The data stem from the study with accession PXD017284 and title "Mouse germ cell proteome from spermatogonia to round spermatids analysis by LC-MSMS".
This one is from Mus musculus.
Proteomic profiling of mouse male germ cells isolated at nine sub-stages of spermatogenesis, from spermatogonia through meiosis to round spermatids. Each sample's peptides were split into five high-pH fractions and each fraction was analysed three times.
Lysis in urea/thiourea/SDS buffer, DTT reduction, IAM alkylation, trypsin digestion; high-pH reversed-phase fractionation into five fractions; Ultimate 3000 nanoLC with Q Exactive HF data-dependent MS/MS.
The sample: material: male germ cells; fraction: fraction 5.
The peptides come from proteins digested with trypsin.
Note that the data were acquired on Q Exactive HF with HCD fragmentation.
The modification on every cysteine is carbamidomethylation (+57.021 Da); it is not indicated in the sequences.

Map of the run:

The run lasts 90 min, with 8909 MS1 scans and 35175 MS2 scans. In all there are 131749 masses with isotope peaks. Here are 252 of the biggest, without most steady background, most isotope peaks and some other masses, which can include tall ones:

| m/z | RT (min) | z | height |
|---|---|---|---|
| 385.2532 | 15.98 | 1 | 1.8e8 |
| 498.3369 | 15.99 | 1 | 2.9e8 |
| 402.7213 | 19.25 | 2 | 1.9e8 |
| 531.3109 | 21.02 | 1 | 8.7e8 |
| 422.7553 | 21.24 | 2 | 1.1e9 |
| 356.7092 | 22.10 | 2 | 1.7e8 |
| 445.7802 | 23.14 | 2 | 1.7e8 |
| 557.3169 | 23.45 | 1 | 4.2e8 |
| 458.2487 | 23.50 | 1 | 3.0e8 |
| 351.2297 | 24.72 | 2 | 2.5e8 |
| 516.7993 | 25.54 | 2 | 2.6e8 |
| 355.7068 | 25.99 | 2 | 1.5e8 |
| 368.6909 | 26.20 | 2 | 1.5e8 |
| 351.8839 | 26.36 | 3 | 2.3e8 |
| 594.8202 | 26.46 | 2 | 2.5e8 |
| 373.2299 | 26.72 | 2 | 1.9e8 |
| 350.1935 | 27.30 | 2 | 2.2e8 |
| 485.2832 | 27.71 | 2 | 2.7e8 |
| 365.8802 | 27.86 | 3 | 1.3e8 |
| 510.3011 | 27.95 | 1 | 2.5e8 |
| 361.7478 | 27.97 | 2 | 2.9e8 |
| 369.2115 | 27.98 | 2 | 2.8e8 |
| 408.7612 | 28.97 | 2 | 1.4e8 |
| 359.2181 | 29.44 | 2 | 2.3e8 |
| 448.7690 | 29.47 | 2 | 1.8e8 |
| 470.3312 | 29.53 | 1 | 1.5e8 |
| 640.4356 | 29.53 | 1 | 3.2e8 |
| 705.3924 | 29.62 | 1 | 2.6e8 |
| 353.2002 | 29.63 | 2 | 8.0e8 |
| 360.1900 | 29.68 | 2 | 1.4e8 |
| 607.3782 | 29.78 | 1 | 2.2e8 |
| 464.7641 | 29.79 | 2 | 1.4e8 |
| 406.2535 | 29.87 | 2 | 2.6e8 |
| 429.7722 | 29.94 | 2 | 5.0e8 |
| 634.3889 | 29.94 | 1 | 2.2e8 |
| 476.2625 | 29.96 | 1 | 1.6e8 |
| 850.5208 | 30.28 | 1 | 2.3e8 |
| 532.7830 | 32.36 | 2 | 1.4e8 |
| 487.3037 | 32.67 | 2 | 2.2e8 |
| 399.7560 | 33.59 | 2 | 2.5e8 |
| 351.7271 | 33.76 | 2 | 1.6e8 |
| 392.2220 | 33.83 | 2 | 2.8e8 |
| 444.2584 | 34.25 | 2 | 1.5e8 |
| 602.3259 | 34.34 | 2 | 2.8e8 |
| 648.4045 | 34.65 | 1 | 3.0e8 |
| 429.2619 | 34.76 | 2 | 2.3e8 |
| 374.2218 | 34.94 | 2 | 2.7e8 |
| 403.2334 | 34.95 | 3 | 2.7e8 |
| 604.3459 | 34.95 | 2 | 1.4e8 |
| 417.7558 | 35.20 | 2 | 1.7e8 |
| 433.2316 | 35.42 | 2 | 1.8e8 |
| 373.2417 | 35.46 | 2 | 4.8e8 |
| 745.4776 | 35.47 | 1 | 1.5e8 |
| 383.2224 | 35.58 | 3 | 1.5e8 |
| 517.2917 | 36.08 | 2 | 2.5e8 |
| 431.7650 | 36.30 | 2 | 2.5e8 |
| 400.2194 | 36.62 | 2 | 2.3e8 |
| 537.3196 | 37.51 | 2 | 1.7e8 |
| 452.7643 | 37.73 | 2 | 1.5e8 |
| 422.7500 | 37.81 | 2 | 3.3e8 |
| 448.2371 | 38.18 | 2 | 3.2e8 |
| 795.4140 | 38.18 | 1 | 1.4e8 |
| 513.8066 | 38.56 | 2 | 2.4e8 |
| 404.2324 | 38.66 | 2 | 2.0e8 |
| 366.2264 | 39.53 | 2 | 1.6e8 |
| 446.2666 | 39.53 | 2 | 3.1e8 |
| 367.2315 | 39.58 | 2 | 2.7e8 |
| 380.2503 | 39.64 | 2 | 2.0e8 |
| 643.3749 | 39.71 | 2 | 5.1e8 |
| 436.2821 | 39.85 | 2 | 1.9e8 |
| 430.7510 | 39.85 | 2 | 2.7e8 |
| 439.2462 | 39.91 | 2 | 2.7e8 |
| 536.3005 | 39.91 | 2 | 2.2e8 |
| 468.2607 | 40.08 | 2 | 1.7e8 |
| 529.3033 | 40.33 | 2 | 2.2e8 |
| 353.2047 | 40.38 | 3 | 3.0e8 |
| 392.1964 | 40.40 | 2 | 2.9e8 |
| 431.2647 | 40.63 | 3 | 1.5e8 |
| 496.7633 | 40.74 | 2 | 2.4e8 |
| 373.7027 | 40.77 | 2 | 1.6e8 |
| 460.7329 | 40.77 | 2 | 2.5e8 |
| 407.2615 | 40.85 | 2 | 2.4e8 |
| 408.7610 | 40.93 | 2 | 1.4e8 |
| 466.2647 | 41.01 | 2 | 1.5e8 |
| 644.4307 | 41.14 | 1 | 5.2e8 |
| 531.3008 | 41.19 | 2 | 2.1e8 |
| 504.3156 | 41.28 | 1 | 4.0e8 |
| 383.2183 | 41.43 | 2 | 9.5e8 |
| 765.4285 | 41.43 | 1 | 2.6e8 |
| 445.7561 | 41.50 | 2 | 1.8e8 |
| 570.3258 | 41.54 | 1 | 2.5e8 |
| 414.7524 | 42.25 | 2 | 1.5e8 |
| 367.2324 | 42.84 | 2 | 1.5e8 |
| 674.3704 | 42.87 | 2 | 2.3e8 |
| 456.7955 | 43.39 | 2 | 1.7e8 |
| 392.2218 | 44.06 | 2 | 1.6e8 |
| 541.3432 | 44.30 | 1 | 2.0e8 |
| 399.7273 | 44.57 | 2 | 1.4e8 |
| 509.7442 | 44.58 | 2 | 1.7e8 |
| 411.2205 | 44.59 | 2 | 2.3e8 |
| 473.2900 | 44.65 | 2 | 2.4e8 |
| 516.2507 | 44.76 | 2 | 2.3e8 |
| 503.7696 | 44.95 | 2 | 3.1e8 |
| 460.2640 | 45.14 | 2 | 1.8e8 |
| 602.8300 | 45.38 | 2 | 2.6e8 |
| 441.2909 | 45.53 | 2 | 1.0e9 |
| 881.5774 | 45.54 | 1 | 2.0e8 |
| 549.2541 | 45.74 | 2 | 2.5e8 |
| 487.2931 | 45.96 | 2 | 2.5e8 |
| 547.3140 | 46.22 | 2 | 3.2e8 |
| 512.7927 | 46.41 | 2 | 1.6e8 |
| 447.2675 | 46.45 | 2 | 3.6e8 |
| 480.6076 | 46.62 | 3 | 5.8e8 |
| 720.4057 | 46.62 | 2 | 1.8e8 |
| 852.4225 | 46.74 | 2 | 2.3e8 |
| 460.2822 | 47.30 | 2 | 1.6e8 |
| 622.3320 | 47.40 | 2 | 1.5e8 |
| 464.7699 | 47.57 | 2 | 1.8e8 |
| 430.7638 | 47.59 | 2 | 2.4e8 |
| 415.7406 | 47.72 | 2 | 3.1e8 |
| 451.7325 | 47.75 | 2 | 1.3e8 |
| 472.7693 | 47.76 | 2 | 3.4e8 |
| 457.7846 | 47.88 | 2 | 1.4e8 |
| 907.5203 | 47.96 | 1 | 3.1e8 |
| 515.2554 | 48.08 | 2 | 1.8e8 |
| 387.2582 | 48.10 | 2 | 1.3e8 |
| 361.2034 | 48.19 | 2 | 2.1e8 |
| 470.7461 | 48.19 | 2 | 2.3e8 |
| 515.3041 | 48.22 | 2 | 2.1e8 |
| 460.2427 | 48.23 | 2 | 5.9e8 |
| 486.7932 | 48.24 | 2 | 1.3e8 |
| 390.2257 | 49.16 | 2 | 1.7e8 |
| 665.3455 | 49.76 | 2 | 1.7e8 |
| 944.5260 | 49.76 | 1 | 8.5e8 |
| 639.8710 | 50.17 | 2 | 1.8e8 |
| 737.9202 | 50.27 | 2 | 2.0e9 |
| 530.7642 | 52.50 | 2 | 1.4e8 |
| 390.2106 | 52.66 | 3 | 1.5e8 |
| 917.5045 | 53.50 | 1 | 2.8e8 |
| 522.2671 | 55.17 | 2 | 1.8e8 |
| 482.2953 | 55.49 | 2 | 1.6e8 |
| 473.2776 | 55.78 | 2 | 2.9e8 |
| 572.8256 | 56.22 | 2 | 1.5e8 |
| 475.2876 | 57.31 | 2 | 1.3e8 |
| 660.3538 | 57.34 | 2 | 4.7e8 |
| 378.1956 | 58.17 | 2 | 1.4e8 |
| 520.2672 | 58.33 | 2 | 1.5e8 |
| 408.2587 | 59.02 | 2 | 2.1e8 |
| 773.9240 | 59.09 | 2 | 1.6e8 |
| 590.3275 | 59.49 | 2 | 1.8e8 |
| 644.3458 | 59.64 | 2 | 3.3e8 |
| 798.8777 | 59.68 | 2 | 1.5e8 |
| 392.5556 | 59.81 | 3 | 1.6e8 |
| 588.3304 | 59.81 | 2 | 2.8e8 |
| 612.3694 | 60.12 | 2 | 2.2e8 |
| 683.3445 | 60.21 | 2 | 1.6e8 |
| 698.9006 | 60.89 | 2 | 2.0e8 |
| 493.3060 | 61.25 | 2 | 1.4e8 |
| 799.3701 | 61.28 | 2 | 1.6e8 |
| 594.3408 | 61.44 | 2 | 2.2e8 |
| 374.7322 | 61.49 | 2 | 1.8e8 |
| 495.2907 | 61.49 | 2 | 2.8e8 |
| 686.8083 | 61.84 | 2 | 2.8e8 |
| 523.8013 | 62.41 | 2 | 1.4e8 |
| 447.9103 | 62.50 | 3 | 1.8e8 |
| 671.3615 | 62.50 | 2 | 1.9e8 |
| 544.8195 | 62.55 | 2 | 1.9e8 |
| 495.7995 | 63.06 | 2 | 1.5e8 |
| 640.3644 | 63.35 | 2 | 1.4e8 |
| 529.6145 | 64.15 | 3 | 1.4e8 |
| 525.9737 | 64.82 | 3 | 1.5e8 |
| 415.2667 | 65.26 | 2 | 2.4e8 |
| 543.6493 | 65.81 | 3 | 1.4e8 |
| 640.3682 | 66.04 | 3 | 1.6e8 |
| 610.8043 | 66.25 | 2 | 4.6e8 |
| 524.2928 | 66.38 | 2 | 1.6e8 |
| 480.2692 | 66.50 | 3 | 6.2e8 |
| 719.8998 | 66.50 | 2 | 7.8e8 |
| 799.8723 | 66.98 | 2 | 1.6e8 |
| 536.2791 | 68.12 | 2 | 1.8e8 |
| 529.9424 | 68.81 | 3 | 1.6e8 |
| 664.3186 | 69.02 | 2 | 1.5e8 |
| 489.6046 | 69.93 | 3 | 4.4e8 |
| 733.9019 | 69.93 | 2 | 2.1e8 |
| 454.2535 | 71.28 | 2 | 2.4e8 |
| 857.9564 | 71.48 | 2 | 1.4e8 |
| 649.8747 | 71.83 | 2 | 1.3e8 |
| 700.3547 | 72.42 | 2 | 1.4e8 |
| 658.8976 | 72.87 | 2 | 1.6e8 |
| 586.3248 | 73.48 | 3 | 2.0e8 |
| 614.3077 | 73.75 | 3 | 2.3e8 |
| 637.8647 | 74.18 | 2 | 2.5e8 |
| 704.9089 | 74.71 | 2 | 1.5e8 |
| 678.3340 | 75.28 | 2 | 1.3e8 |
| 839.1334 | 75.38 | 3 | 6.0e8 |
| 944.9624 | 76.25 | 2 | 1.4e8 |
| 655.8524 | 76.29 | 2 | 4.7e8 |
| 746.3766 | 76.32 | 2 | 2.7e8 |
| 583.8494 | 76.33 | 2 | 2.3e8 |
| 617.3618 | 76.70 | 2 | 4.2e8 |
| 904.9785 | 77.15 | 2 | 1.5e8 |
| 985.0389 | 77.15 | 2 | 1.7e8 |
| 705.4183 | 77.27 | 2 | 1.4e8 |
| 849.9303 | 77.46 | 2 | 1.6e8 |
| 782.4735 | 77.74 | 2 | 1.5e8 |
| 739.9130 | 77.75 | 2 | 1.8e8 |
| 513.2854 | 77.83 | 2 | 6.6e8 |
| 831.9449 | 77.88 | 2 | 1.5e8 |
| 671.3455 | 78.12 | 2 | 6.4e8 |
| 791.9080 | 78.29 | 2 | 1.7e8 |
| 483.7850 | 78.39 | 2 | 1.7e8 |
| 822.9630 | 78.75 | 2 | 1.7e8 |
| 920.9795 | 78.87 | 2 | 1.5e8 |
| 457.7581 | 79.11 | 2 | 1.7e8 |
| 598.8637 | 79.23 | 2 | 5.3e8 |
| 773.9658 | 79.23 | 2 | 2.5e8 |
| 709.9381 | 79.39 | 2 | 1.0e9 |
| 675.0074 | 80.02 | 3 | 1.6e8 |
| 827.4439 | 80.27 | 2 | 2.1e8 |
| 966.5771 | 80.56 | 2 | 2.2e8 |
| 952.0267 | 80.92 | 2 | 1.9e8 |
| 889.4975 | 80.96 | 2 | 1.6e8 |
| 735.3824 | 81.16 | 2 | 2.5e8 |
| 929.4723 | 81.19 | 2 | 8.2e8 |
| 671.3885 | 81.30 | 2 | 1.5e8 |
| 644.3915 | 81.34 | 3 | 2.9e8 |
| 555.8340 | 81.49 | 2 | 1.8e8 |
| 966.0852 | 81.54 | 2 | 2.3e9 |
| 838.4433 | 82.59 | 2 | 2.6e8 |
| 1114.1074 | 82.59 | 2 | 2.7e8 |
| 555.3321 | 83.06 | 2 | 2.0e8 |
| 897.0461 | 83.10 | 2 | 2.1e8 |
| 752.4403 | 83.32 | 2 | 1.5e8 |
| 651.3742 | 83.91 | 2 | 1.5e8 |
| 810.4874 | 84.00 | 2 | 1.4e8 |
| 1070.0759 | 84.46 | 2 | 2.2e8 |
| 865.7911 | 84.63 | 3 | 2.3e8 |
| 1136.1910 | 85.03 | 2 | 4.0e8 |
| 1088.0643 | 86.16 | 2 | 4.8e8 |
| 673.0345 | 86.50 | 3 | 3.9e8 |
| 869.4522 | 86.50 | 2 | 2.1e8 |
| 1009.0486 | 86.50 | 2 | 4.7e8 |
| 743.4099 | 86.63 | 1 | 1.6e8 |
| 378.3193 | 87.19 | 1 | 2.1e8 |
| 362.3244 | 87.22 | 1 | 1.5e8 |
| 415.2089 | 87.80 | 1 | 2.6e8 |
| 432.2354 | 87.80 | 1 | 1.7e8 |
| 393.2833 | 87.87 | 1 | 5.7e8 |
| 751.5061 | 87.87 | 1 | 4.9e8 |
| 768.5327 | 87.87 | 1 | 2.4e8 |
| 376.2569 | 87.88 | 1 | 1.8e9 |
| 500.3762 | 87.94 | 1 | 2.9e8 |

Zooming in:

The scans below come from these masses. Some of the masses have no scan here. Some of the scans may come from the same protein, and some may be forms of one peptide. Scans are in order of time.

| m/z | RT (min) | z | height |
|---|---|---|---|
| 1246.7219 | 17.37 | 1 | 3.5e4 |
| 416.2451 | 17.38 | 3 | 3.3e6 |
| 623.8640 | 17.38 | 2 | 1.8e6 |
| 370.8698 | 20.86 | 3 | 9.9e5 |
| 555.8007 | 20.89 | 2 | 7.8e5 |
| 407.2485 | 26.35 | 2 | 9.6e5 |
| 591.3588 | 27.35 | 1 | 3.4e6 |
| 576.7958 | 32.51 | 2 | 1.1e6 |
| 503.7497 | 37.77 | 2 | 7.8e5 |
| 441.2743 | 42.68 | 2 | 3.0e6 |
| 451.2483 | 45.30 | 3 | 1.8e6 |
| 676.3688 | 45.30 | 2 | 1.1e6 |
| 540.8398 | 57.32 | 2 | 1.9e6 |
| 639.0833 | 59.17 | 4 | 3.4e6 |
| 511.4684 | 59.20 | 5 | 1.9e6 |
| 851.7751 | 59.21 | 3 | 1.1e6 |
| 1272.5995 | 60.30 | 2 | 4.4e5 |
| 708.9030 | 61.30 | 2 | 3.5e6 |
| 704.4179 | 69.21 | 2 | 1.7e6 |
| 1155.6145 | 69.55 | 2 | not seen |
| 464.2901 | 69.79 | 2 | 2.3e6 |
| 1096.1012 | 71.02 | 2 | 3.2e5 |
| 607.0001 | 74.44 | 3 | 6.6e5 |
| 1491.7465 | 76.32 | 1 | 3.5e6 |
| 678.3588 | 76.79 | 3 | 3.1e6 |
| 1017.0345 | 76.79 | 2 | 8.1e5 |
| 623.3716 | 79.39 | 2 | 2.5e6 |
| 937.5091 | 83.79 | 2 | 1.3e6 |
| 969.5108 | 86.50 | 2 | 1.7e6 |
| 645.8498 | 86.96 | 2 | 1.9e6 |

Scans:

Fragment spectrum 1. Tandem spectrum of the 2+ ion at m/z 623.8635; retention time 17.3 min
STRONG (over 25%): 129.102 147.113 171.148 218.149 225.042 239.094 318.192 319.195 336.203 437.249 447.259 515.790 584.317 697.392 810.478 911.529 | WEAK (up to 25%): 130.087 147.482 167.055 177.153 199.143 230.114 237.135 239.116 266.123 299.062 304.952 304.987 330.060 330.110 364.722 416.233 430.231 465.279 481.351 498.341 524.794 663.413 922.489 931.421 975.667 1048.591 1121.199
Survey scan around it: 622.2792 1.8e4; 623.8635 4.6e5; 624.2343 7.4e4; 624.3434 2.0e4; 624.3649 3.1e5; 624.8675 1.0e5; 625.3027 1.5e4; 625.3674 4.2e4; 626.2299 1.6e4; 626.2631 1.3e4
Likeliest peptide: VVHTILHQTAK (99%)
Peak labels:
mz,ion
336.20,b3
171.15,a2
911.53,y8
584.32,y5
515.79,y9-H2O 2+
147.11,y1
447.26,y4
810.48,y7
697.39,y6
129.10,y1-H2O
437.25,b4
319.20,y3
318.19,b3-H2O
218.15,y2
266.12,internal HQ
465.28,internal HTIL
524.79,y9 2+
237.14,internal VH
1048.59,y9
430.23,y4-NH3
130.09,y1-NH3
230.11,internal QT
663.41,b6
199.14,b2

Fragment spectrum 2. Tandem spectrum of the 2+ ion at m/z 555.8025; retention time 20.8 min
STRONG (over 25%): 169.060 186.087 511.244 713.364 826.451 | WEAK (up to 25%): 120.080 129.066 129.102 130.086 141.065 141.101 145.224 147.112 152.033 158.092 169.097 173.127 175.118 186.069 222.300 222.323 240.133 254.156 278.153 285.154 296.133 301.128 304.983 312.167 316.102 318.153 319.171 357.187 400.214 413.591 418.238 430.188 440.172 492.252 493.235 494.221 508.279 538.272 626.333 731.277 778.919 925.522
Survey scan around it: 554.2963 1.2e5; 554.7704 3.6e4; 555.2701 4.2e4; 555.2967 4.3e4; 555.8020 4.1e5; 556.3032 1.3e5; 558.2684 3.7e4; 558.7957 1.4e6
Likeliest peptide: GQVLSAHVSGR (99%)
Peak labels:
mz,ion
186.09,b2
713.36,y7
826.45,y8
169.06,b2-NH3
285.15,b3
175.12,y1
925.52,y9
319.17,y3
626.33,y6
418.24,y4
296.13,internal SAH
278.15,y5 2+
357.19,y7 2+
538.27,y5-NH3
158.09,a2

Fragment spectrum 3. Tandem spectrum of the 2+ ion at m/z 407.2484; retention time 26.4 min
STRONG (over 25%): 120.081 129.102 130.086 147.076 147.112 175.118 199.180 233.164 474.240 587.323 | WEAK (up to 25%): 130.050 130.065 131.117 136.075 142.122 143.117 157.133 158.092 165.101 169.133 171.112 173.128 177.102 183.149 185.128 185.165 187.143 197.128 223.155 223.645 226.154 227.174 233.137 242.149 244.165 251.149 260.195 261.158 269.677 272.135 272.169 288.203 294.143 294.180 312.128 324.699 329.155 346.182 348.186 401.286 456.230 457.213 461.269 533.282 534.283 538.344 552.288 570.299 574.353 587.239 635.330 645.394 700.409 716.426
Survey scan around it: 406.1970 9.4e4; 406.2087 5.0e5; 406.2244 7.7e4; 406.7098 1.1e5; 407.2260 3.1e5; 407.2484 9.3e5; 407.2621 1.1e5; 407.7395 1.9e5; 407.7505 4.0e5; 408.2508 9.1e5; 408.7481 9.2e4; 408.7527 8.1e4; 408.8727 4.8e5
Likeliest peptide: LILQGNR (98%)
Peak labels:
mz,ion
587.32,y5
199.18,a2
175.12,y1
474.24,y4
346.18,y3
227.17,b2
700.41,y6
158.09,y1-NH3
457.21,y4-NH3
329.16,y3-NH3
570.30,y5-NH3
272.14,y2-NH3
456.23,y4-H2O

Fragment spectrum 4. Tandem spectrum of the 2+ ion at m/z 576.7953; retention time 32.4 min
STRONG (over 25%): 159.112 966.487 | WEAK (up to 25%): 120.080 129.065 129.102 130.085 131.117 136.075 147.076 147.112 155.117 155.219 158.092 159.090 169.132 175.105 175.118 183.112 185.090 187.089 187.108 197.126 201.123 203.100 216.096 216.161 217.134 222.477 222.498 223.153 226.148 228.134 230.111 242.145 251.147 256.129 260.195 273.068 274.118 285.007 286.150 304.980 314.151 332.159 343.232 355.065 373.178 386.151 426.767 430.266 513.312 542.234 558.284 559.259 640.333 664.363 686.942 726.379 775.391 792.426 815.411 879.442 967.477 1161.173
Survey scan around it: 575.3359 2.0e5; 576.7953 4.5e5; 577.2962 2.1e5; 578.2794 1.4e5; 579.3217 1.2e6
Likeliest peptide: SVSSQSFSPVK (99%)
Peak labels:
mz,ion
159.11,a2
966.49,y9
343.23,y3
187.11,b2
129.10,y1-H2O
664.36,y6
147.11,y1
430.27,y4
120.08,imm F
130.09,y1-NH3
879.44,y8
314.15,internal FSP-H2O
216.10,internal SQ
169.13,internal PV-CO
197.13,internal PV
792.43,y7
775.39,y7-NH3
185.09,internal SP
332.16,internal FSP
256.13,b3-H2O

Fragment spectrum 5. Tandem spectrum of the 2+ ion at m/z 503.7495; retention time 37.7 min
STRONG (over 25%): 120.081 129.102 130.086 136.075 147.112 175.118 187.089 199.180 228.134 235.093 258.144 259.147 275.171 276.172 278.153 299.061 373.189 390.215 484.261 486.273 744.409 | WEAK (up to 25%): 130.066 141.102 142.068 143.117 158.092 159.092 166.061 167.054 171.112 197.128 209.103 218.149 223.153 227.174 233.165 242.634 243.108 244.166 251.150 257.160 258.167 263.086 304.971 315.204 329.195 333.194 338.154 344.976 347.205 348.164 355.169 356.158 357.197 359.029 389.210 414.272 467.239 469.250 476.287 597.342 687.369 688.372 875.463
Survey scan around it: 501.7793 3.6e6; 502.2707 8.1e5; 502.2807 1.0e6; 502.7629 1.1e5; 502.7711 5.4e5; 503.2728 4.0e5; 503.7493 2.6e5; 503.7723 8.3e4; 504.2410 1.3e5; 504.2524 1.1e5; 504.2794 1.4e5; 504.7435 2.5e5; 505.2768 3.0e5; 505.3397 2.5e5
Likeliest peptide: MMFIHATR (99%)
Peak labels:
mz,ion
120.08,imm F
175.12,y1
484.26,y4
744.41,y6
235.09,a2
242.63,y4 2+
263.09,b2
347.21,y3
597.34,y5
158.09,y1-NH3
467.24,y4-NH3
329.20,y3-H2O
875.46,y7

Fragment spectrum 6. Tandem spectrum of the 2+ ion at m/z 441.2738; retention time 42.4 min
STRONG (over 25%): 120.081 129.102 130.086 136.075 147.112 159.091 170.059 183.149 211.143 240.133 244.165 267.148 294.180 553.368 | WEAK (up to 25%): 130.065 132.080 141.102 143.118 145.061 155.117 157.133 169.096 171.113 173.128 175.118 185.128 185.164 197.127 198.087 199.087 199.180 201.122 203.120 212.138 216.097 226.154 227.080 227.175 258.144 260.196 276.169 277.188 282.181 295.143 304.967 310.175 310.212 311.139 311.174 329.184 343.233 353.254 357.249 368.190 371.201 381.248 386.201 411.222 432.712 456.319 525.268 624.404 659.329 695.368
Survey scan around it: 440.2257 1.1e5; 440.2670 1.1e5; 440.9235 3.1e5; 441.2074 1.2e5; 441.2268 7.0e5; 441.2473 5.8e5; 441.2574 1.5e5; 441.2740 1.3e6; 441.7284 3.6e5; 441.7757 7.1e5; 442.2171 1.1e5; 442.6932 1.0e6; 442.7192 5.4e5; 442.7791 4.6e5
Likeliest peptide: GSLAPLVPK (99%)
Peak labels:
mz,ion
244.17,y2
147.11,y1
129.10,y1-H2O
130.09,y1-NH3
240.13,b3-H2O
553.37,y5
310.21,internal PLV
282.18,internal LAP
277.19,y5 2+
226.15,y2-H2O
624.40,y6
258.14,b3
381.25,internal APLV
343.23,y3
145.06,b2
329.18,b4
456.32,y4
311.17,b4-H2O

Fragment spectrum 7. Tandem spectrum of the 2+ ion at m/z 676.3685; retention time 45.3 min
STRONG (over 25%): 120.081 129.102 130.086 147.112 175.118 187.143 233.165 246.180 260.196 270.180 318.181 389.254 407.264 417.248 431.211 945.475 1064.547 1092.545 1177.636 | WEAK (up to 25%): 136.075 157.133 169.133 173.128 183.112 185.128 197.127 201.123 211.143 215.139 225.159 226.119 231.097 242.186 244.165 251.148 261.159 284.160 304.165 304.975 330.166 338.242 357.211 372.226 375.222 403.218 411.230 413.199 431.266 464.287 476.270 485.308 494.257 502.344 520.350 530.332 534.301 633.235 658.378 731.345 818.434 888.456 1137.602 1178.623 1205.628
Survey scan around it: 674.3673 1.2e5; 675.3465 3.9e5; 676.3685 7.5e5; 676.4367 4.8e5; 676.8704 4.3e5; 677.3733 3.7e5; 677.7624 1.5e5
Likeliest peptide: TIYRPGAEGFLK (99%)
Peak labels:
mz,ion
147.11,y1
129.10,y1-H2O
260.20,y2
120.08,imm F
407.26,y3
389.25,y3-H2O
187.14,a2
130.09,y1-NH3
1064.55,a10
1092.55,b10
945.48,b9
1177.64,a11
318.18,internal GFL
136.08,imm Y
242.19,y2-H2O
1205.63,b11
215.14,b2
888.46,b8
818.43,y8
534.30,b4
1137.60,y10
197.13,b2-H2O
226.12,internal PGA
464.29,y4

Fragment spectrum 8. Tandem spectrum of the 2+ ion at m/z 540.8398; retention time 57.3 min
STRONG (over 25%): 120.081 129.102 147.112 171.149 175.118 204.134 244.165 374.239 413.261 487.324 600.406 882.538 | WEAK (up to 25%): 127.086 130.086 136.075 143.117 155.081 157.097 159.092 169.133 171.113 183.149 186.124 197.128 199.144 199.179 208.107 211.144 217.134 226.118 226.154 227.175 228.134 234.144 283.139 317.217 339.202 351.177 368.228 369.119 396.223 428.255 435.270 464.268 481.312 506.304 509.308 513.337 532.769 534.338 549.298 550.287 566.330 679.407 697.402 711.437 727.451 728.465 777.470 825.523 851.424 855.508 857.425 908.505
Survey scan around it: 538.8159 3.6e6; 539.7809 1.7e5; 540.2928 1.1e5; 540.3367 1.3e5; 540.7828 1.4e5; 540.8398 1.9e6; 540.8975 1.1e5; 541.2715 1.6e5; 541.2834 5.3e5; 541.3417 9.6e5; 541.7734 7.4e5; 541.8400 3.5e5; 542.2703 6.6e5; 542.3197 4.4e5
Likeliest peptide: VVGPQLIGIGK (99%)
Peak labels:
mz,ion
244.17,y5 2+
171.15,a2
882.54,y9
129.10,y1-H2O
374.24,y4
204.13,y2
147.11,y1
413.26,y8 2+
600.41,y6
487.32,y5
199.14,b2
396.22,internal GPQL
226.12,internal PQ
283.14,internal GPQ
127.09,internal GP-CO
728.47,y7
155.08,internal GP
130.09,y1-NH3
199.18,internal LI-CO
711.44,y7-NH3
509.31,internal PQLIG
339.20,internal PQL
825.52,y8
186.12,y2-H2O
228.13,internal GIG
227.18,internal LI
143.12,internal IG-CO
171.11,internal IG
317.22,y3
157.10,internal VG

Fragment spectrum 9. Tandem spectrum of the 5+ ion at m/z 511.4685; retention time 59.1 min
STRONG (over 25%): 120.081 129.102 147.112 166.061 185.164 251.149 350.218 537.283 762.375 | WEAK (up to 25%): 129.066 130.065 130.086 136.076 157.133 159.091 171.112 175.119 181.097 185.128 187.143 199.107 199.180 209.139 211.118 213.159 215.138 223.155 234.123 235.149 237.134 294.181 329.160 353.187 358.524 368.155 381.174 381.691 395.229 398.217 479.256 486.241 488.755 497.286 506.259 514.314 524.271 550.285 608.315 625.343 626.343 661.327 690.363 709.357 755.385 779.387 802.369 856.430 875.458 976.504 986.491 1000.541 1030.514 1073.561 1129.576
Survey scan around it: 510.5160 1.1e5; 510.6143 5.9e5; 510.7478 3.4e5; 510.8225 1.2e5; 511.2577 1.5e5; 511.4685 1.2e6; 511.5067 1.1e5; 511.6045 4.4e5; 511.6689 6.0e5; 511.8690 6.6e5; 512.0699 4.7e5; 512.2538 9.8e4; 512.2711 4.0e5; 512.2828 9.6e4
Likeliest peptide: IHVFQFARPPGETPTLTHETFK (99%)
Peak labels:
mz,ion
120.08,imm F
251.15,b2
350.22,b3
129.10,y1-H2O
537.28,y9 2+
762.38,y6
147.11,y1
661.33,y5
130.09,y1-NH3
171.11,internal TP-CO
976.50,y8
875.46,y7
199.11,internal TP
755.39,b6-NH3
608.32,b5-NH3
237.13,internal HV
294.18,y2
223.16,a2
187.14,internal TL-CO
497.29,b4
524.27,y4
395.23,y3
1073.56,y9
488.76,y8 2+
181.10,internal TP-H2O
209.14,internal HV-CO
358.52,y9 3+
625.34,b5
690.36,b12 2+
215.14,internal TL
381.69,y6 2+
368.16,internal THE
506.26,y4-H2O
381.17,internal PPGE

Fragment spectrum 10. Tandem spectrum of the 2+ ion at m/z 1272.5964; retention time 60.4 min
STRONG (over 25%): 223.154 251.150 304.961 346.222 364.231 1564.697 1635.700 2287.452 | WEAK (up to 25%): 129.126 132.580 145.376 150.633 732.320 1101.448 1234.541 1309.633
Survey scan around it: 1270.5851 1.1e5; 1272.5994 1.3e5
Likeliest peptide: HLLQNSGSAATSAAMAAAASSSYYGR isolated at M+1 (60%)
Peak labels:
mz,ion
223.15,a2
251.15,b2
346.22,b3-H2O
364.23,b3
1564.70,y16
1635.70,y17
1234.54,y12
732.32,y6
1309.63,b14

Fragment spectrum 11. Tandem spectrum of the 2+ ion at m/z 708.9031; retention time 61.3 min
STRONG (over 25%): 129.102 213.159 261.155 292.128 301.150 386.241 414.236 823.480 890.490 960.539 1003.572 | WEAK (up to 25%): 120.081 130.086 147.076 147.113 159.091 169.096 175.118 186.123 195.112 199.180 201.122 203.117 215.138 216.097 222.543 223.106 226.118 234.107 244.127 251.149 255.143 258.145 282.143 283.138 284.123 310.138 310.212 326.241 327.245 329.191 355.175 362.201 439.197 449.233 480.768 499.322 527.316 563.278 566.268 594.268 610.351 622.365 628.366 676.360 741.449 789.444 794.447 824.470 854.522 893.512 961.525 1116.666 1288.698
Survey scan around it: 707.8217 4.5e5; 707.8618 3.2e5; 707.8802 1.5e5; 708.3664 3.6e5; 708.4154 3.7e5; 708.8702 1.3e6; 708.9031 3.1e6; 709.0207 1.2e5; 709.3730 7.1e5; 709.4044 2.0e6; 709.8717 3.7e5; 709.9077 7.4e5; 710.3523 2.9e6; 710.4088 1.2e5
Likeliest peptide: KGDILTLLNSTNK (99%)
Peak labels:
mz,ion
129.10,y1-H2O
301.15,b3
890.49,y8
261.16,y2
1003.57,y9
414.24,b4
386.24,a4
147.11,y1
499.32,a5
741.45,b7
789.44,y7
676.36,y6
449.23,y4
563.28,y5
244.13,y2-NH3
130.09,y1-NH3
1288.70,y12
527.32,b5
283.14,b3-H2O
854.52,b8
362.20,y3
186.12,b2
628.37,b6
610.35,b6-H2O
215.14,internal LT
216.10,internal TN
1116.67,y10
169.10,b2-NH3
284.12,b3-NH3

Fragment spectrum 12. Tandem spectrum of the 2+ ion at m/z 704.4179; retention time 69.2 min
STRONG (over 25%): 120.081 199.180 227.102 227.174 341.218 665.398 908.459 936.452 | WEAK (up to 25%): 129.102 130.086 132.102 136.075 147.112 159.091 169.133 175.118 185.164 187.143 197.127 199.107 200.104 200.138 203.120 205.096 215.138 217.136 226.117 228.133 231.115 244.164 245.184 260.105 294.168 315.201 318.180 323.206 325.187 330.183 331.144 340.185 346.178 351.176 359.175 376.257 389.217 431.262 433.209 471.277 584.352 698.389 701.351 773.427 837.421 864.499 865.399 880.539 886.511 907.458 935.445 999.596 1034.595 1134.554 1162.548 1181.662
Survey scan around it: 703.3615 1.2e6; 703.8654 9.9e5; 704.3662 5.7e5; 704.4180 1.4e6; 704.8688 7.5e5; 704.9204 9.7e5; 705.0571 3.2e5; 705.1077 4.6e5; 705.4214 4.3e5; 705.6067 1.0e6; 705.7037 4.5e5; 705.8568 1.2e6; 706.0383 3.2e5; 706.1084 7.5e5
Likeliest peptide: LLFGIAQPQVPPK (99%)
Peak labels:
mz,ion
341.22,y3
199.18,a2
120.08,imm F
665.40,y6
227.17,b2
244.16,y2
129.10,y1-H2O
318.18,internal LFG
325.19,internal PQV
147.11,y1
1034.60,y10
130.09,y1-NH3
431.26,b4
1181.66,y11
323.21,y3-H2O
389.22,internal FGIA

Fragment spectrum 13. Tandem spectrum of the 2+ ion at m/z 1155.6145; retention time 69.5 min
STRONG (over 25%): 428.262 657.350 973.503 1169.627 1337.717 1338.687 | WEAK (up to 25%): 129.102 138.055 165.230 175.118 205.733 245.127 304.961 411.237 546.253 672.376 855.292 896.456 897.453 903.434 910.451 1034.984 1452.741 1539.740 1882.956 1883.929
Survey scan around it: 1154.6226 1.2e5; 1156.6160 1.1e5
Likeliest peptide: KLWPFVSDPAPVPSSQAAVSAR (90%)
Peak labels:
mz,ion
1337.72,b12
973.50,b8
428.26,b3
1169.63,y12
1882.96,y19
1539.74,y16
546.25,internal PFVSD
175.12,y1
245.13,internal PF
1452.74,y15
672.38,b5
411.24,b3-NH3

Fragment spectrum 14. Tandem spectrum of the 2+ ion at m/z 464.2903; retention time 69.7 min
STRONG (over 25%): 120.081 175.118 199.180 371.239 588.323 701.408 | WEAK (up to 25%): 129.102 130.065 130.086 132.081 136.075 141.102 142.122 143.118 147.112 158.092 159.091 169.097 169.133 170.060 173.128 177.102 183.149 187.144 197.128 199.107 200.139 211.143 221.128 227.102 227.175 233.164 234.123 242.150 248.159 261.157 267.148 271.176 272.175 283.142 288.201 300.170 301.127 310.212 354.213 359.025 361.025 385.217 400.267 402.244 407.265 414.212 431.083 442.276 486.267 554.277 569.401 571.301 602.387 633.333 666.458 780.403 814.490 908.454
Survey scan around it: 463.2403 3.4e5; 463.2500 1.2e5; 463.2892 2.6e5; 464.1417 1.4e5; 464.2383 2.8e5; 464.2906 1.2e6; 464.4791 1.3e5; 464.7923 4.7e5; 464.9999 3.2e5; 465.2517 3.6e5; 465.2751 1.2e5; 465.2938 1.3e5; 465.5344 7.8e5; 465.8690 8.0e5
Likeliest peptide: IIIWNLR (99%)
Peak labels:
mz,ion
701.41,y5
199.18,a2
588.32,y4
175.12,y1
159.09,imm W
227.18,b2
814.49,y6
402.24,y3
414.21,internal IWN
288.20,y2
385.22,y3-NH3
158.09,y1-NH3
271.18,y2-NH3
571.30,y4-NH3

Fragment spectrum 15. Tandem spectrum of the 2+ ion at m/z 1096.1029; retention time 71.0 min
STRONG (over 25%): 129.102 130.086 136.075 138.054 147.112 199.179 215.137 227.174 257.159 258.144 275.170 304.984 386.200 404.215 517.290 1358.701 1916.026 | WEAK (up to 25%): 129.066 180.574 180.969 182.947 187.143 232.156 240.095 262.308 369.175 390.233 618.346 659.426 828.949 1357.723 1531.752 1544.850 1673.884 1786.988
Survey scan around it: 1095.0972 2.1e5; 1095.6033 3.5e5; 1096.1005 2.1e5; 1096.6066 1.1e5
Likeliest peptide: IIYLRPMQQVDTLTLEQK isolated at M+2 (55%) / IIYLRPMQQ[+0.9840]VDTLTLEQK isolated at M+1 (25%) / IIYLRPMQ[+0.9840]QVDTLTLEQK isolated at M+1 (20%)
Deamidation and a 13C precursor both add about 1 Da.
Peak labels, taking the likeliest candidate:
mz,ion
275.17,y2
258.14,y2-NH3
129.10,y1-H2O
386.20,y3-H2O
227.17,b2
257.16,y2-H2O
199.18,a2
147.11,y1
215.14,internal TL
404.22,y3
130.09,y1-NH3
517.29,y4
136.08,imm Y
1357.72,b11
659.43,b5
618.35,y5
187.14,internal TL-CO
390.23,b3

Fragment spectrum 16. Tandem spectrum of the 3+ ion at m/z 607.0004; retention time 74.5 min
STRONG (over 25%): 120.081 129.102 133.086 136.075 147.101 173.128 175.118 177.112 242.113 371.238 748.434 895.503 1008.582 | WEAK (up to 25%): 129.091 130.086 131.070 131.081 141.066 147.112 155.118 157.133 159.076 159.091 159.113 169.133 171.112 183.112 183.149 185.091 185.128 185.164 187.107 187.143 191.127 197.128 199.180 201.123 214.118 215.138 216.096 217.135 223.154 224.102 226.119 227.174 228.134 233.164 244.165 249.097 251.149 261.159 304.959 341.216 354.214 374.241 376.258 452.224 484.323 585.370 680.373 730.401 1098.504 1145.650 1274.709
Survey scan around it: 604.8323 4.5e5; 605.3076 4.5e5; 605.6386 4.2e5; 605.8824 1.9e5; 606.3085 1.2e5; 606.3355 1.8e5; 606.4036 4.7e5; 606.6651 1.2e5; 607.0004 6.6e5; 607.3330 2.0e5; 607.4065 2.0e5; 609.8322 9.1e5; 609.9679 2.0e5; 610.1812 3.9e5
Likeliest peptide: GTTVSVQHLFYTLPVR isolated at M+1 (99%)
Peak labels:
mz,ion
120.08,imm F
895.50,y7
136.08,imm Y
175.12,y1
748.43,y6
1008.58,y8
371.24,y3
242.11,b3-H2O
585.37,y5
1145.65,y9
354.21,y3-NH3
141.07,b2-H2O
131.08,a2
159.08,b2
484.32,y4
730.40,y12 2+
452.22,internal SVQH

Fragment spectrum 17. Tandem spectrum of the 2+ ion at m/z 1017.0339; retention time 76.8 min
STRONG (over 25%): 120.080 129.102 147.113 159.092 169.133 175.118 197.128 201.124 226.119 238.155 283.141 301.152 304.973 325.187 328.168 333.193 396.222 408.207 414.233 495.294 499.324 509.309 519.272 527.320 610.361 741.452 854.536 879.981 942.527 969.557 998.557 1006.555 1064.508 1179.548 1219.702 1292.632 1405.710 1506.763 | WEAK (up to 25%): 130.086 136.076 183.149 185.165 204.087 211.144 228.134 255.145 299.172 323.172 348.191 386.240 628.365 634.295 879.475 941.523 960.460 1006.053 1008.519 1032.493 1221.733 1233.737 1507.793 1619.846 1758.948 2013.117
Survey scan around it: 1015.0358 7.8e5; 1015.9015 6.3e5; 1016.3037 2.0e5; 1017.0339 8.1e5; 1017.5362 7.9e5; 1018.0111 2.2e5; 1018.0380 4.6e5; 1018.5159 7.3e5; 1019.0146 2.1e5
Relative to scan 11, this peptide measures about 616.26 Da heavier. The peaks in common include that scan's b3, b4, b5, b6, b7, b8 and y1. Shifted by that mass: that scan's y5 to 1179.55 (y9 here), y6 to 1292.63 (y10 here), y7 to 1405.71 (y11 here), y8 to 1506.76 (y12 here), y9 to 1619.85 (y13 here).
Likeliest peptide: KGDILTLLN[+0.9840]STNKDWWK (99%)
Peak labels:
mz,ion
129.10,y1-H2O
1179.55,y9
1064.51,y8
414.23,b4
396.22,b4-H2O
854.54,b8
519.27,y3
1292.63,y10
527.32,b5
1506.76,y12
159.09,imm W
333.19,y2
499.32,a5
741.45,b7
301.15,b3
283.14,b3-H2O
147.11,y1
969.56,b9
1405.71,y11
509.31,b5-H2O
610.36,b6-H2O
628.37,b6
634.30,y4
386.24,a4
1008.52,p-NH3 2+
130.09,y1-NH3
1619.85,y13
960.46,y7-NH3

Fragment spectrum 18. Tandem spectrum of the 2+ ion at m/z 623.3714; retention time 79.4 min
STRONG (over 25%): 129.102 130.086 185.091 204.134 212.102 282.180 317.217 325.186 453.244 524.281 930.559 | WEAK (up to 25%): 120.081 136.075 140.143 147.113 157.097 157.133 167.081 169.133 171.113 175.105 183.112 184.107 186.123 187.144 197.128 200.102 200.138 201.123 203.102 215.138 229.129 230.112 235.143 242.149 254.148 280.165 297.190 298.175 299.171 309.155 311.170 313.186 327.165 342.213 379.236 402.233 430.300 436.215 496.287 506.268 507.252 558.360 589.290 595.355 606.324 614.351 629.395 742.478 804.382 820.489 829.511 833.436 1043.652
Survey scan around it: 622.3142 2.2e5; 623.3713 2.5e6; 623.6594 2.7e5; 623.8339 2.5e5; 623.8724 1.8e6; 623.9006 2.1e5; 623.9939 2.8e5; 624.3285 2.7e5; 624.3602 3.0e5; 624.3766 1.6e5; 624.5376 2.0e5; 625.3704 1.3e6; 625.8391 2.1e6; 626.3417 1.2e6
Likeliest peptide: TTLTSLAQLLGK (99%)
Peak labels:
mz,ion
204.13,y2
130.09,y1-NH3
185.09,b2-H2O
317.22,y3
129.10,y1-H2O
930.56,y9
203.10,b2
175.11,a2
313.19,internal LAQ
298.18,b3-H2O
829.51,y8
629.40,y6
558.36,y5
430.30,y4
147.11,y1
1043.65,y10
742.48,y7
186.12,y2-H2O

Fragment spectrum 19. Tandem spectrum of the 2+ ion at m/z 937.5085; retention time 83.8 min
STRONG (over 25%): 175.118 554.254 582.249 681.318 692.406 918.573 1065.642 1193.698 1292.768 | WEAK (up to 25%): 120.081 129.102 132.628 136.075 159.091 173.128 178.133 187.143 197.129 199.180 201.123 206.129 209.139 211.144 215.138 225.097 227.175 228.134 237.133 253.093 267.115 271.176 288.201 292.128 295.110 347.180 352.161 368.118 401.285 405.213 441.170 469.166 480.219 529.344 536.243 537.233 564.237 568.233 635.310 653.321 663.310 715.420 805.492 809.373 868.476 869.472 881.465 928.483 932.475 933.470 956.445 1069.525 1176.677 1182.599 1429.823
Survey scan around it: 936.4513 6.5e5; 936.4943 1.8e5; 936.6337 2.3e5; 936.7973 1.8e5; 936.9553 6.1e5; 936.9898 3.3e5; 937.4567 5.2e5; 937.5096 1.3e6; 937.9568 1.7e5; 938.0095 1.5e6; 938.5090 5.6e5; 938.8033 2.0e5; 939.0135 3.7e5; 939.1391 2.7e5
Likeliest peptide: LTDDHVQFLIYQILR (99%)
Peak labels:
mz,ion
1193.70,y9
582.25,b5
1292.77,y10
1065.64,y8
554.25,a5
918.57,y7
681.32,b6
175.12,y1
692.41,y5
805.49,y6
653.32,a6
253.09,internal DH
120.08,imm F
809.37,b7
956.45,b8
136.08,imm Y
209.14,internal HV-CO
368.12,internal DDH
237.13,internal HV
564.24,b5-H2O
1176.68,y9-NH3
1069.53,b9
715.42,y11 2+
663.31,b6-H2O
215.14,b2
529.34,y4
469.17,internal TDDH
288.20,y2
228.13,internal VQ
352.16,internal DHV
401.29,y3
187.14,a2
292.13,internal YQ
271.18,y2-NH3
1429.82,y11
197.13,b2-H2O
1182.60,b10
227.18,internal LI
199.18,internal LI-CO
480.22,internal DHVQ
225.10,internal DH-CO
405.21,internal IYQ

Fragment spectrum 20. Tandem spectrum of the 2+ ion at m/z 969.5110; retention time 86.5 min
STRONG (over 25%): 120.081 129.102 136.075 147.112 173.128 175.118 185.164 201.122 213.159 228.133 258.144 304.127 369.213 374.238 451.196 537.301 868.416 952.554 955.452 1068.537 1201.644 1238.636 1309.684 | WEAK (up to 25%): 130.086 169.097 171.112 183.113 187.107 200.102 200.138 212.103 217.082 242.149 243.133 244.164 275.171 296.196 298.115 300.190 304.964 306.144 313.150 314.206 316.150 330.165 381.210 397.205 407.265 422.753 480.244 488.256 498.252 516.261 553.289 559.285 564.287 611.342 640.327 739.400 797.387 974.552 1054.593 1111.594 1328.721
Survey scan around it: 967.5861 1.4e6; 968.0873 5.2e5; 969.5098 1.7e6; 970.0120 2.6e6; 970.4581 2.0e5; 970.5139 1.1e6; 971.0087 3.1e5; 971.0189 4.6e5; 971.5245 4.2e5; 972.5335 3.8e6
Likeliest peptide: SIVSELAGLLSAMEYVQK (99%)
Peak labels:
mz,ion
201.12,b2
173.13,a2
147.11,y1
129.10,y1-H2O
955.45,y8
1238.64,y11
228.13,internal VQ
258.14,y2-NH3
1068.54,y9
136.08,imm Y
213.16,internal IV
537.30,y4
185.16,internal IV-CO
374.24,y3
868.42,y7
1309.68,y12
369.21,b4-H2O
243.13,internal EL
187.11,internal VS
169.10,internal VS-H2O
498.25,b5-H2O
242.15,internal LAG
130.09,y1-NH3
275.17,y2
330.17,internal SEL
300.19,b3
314.21,internal LLS
611.34,b6-H2O
316.15,internal VSE
171.11,internal GL
217.08,internal SE
797.39,y6
516.26,b5
296.20,internal LLS-H2O
200.14,internal VQ-CO
739.40,b8-H2O
183.11,b2-H2O

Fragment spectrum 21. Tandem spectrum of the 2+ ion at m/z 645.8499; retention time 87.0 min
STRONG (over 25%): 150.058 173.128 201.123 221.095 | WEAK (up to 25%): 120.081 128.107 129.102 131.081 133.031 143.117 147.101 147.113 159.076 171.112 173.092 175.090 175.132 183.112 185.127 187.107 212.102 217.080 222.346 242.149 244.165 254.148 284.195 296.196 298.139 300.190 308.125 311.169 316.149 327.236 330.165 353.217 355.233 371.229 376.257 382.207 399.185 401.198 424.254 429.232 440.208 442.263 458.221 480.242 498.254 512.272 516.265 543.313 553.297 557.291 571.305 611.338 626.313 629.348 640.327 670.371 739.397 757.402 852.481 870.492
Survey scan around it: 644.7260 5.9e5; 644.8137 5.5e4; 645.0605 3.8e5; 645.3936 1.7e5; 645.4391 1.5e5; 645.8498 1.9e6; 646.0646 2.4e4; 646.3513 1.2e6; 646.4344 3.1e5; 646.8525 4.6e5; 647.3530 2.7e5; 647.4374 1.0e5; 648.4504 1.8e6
Against scan 20, this peptide measures about 647.32 Da lighter. Shared peaks include that scan's b2, b3 and b5. Shifted by that mass: that scan's y7 to 221.10 (y2 here), y8 to 308.13 (y3 here).
Likeliest peptide: SIVSELAGLLSAM (99%)
Peak labels:
mz,ion
173.13,a2
150.06,y1
201.12,b2
221.10,y2
159.08,internal SA
131.08,internal SA-CO
242.15,internal LAG
739.40,b8-H2O
498.25,b5-H2O
300.19,b3
330.17,internal SEL
183.11,b2-H2O
757.40,b8
217.08,internal SE
308.13,y3
284.20,internal GLL
187.11,internal VS
298.14,internal VSE-H2O
355.23,internal LAGL
143.12,internal GL-CO
171.11,internal GL
429.23,internal IVSE
371.23,internal GLLS
611.34,b6-H2O
316.15,internal VSE
870.49,b9
629.35,b6
516.27,b5
852.48,b9-H2O
185.13,internal LA

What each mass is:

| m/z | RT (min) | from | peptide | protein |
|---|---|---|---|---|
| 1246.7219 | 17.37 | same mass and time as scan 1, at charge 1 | VVHTILHQTAK | Vcpip1 |
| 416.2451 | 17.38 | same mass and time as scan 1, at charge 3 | VVHTILHQTAK | Vcpip1 |
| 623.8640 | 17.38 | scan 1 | VVHTILHQTAK | Vcpip1 |
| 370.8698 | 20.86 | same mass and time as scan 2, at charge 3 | GQVLSAHVSGR | Ap2m1 |
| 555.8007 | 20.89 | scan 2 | GQVLSAHVSGR | Ap2m1 |
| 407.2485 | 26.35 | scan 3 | LILQGNR | Lrig2 (or a close relative) |
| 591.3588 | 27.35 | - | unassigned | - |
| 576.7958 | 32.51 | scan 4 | SVSSQSFSPVK | Morc3 |
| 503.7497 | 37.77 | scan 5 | MMFIHATR | Fbxo38 |
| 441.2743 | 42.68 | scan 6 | GSLAPLVPK | Nek3 |
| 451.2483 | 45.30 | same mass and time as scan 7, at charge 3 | TIYRPGAEGFLK | Nek3 |
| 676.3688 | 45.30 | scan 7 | TIYRPGAEGFLK | Nek3 |
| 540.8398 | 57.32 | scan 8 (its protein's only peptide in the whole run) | VVGPQLIGIGK | Ift172 (rests on one peptide) |
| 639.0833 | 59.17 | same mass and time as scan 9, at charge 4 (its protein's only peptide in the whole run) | IHVFQFARPPGETPTLTHETFK | Entpd6 (rests on one peptide) |
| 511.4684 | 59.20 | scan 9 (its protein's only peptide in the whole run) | IHVFQFARPPGETPTLTHETFK | Entpd6 (rests on one peptide) |
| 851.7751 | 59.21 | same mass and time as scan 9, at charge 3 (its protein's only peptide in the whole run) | IHVFQFARPPGETPTLTHETFK | Entpd6 (rests on one peptide) |
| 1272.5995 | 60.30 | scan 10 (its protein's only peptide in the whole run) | HLLQNSGSAATSAAMAAAASSSYYGR isolated at M+1 (uncertain) | Rbm4b, if the peptide is right (rests on one peptide) |
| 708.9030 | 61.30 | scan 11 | KGDILTLLNSTNK | Sptan1 |
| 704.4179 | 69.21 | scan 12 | LLFGIAQPQVPPK | Pigs |
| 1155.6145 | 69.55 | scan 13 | KLWPFVSDPAPVPSSQAAVSAR | Stxbp2 |
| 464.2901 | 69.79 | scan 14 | IIIWNLR | Morc3 |
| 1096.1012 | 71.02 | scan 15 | IIYLRPMQQVDTLTLEQK isolated at M+2 (uncertain) | Fbxo38 |
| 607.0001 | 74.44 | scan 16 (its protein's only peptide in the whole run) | GTTVSVQHLFYTLPVR isolated at M+1 | Pms2 (rests on one peptide) |
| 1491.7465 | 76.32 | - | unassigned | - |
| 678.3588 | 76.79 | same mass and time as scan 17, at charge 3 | KGDILTLLN[+0.9840]STNKDWWK | Sptan1 |
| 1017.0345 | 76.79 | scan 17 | KGDILTLLN[+0.9840]STNKDWWK | Sptan1 |
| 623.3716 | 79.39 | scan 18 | TTLTSLAQLLGK | Pigs |
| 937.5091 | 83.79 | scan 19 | LTDDHVQFLIYQILR | Mapk14 |
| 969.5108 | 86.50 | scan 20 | SIVSELAGLLSAMEYVQK | Stat3 |
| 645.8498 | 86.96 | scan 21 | SIVSELAGLLSAM | Stat3 |

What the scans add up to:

- Scans 4 and 14: 2 peptides of MORC family CW-type zinc finger protein 3 (Morc3, F7BJB9). These scans cover residues 196-202 and 498-508 of its 942 residues.
- Scans 5 and 15: 2 peptides of F-box only protein 38 (Fbxo38, Q8BMI0). These scans cover residues 954-961 and 1006-1023 of its 1194 residues.
- Scans 6 and 7: 2 peptides of Serine/threonine-protein kinase Nek3 (Nek3, Q9R0A5). These scans cover residues 253-261 and 431-442 of its 511 residues.
- Scans 11 and 17: 2 peptides of Spectrin alpha chain, non-erythrocytic 1 (Sptan1, P16546). These scans cover residues 990-1006 of its 2472 residues.
- Scans 12 and 18: 2 peptides of GPI-anchor transamidase component PIGS (Pigs, Q6PD26). These scans cover residues 395-407 and 440-451 of its 555 residues.
- Scans 20 and 21: 2 peptides of Signal transducer and activator of transcription 3 (Stat3, P42227). These scans cover residues 216-233 of its 770 residues.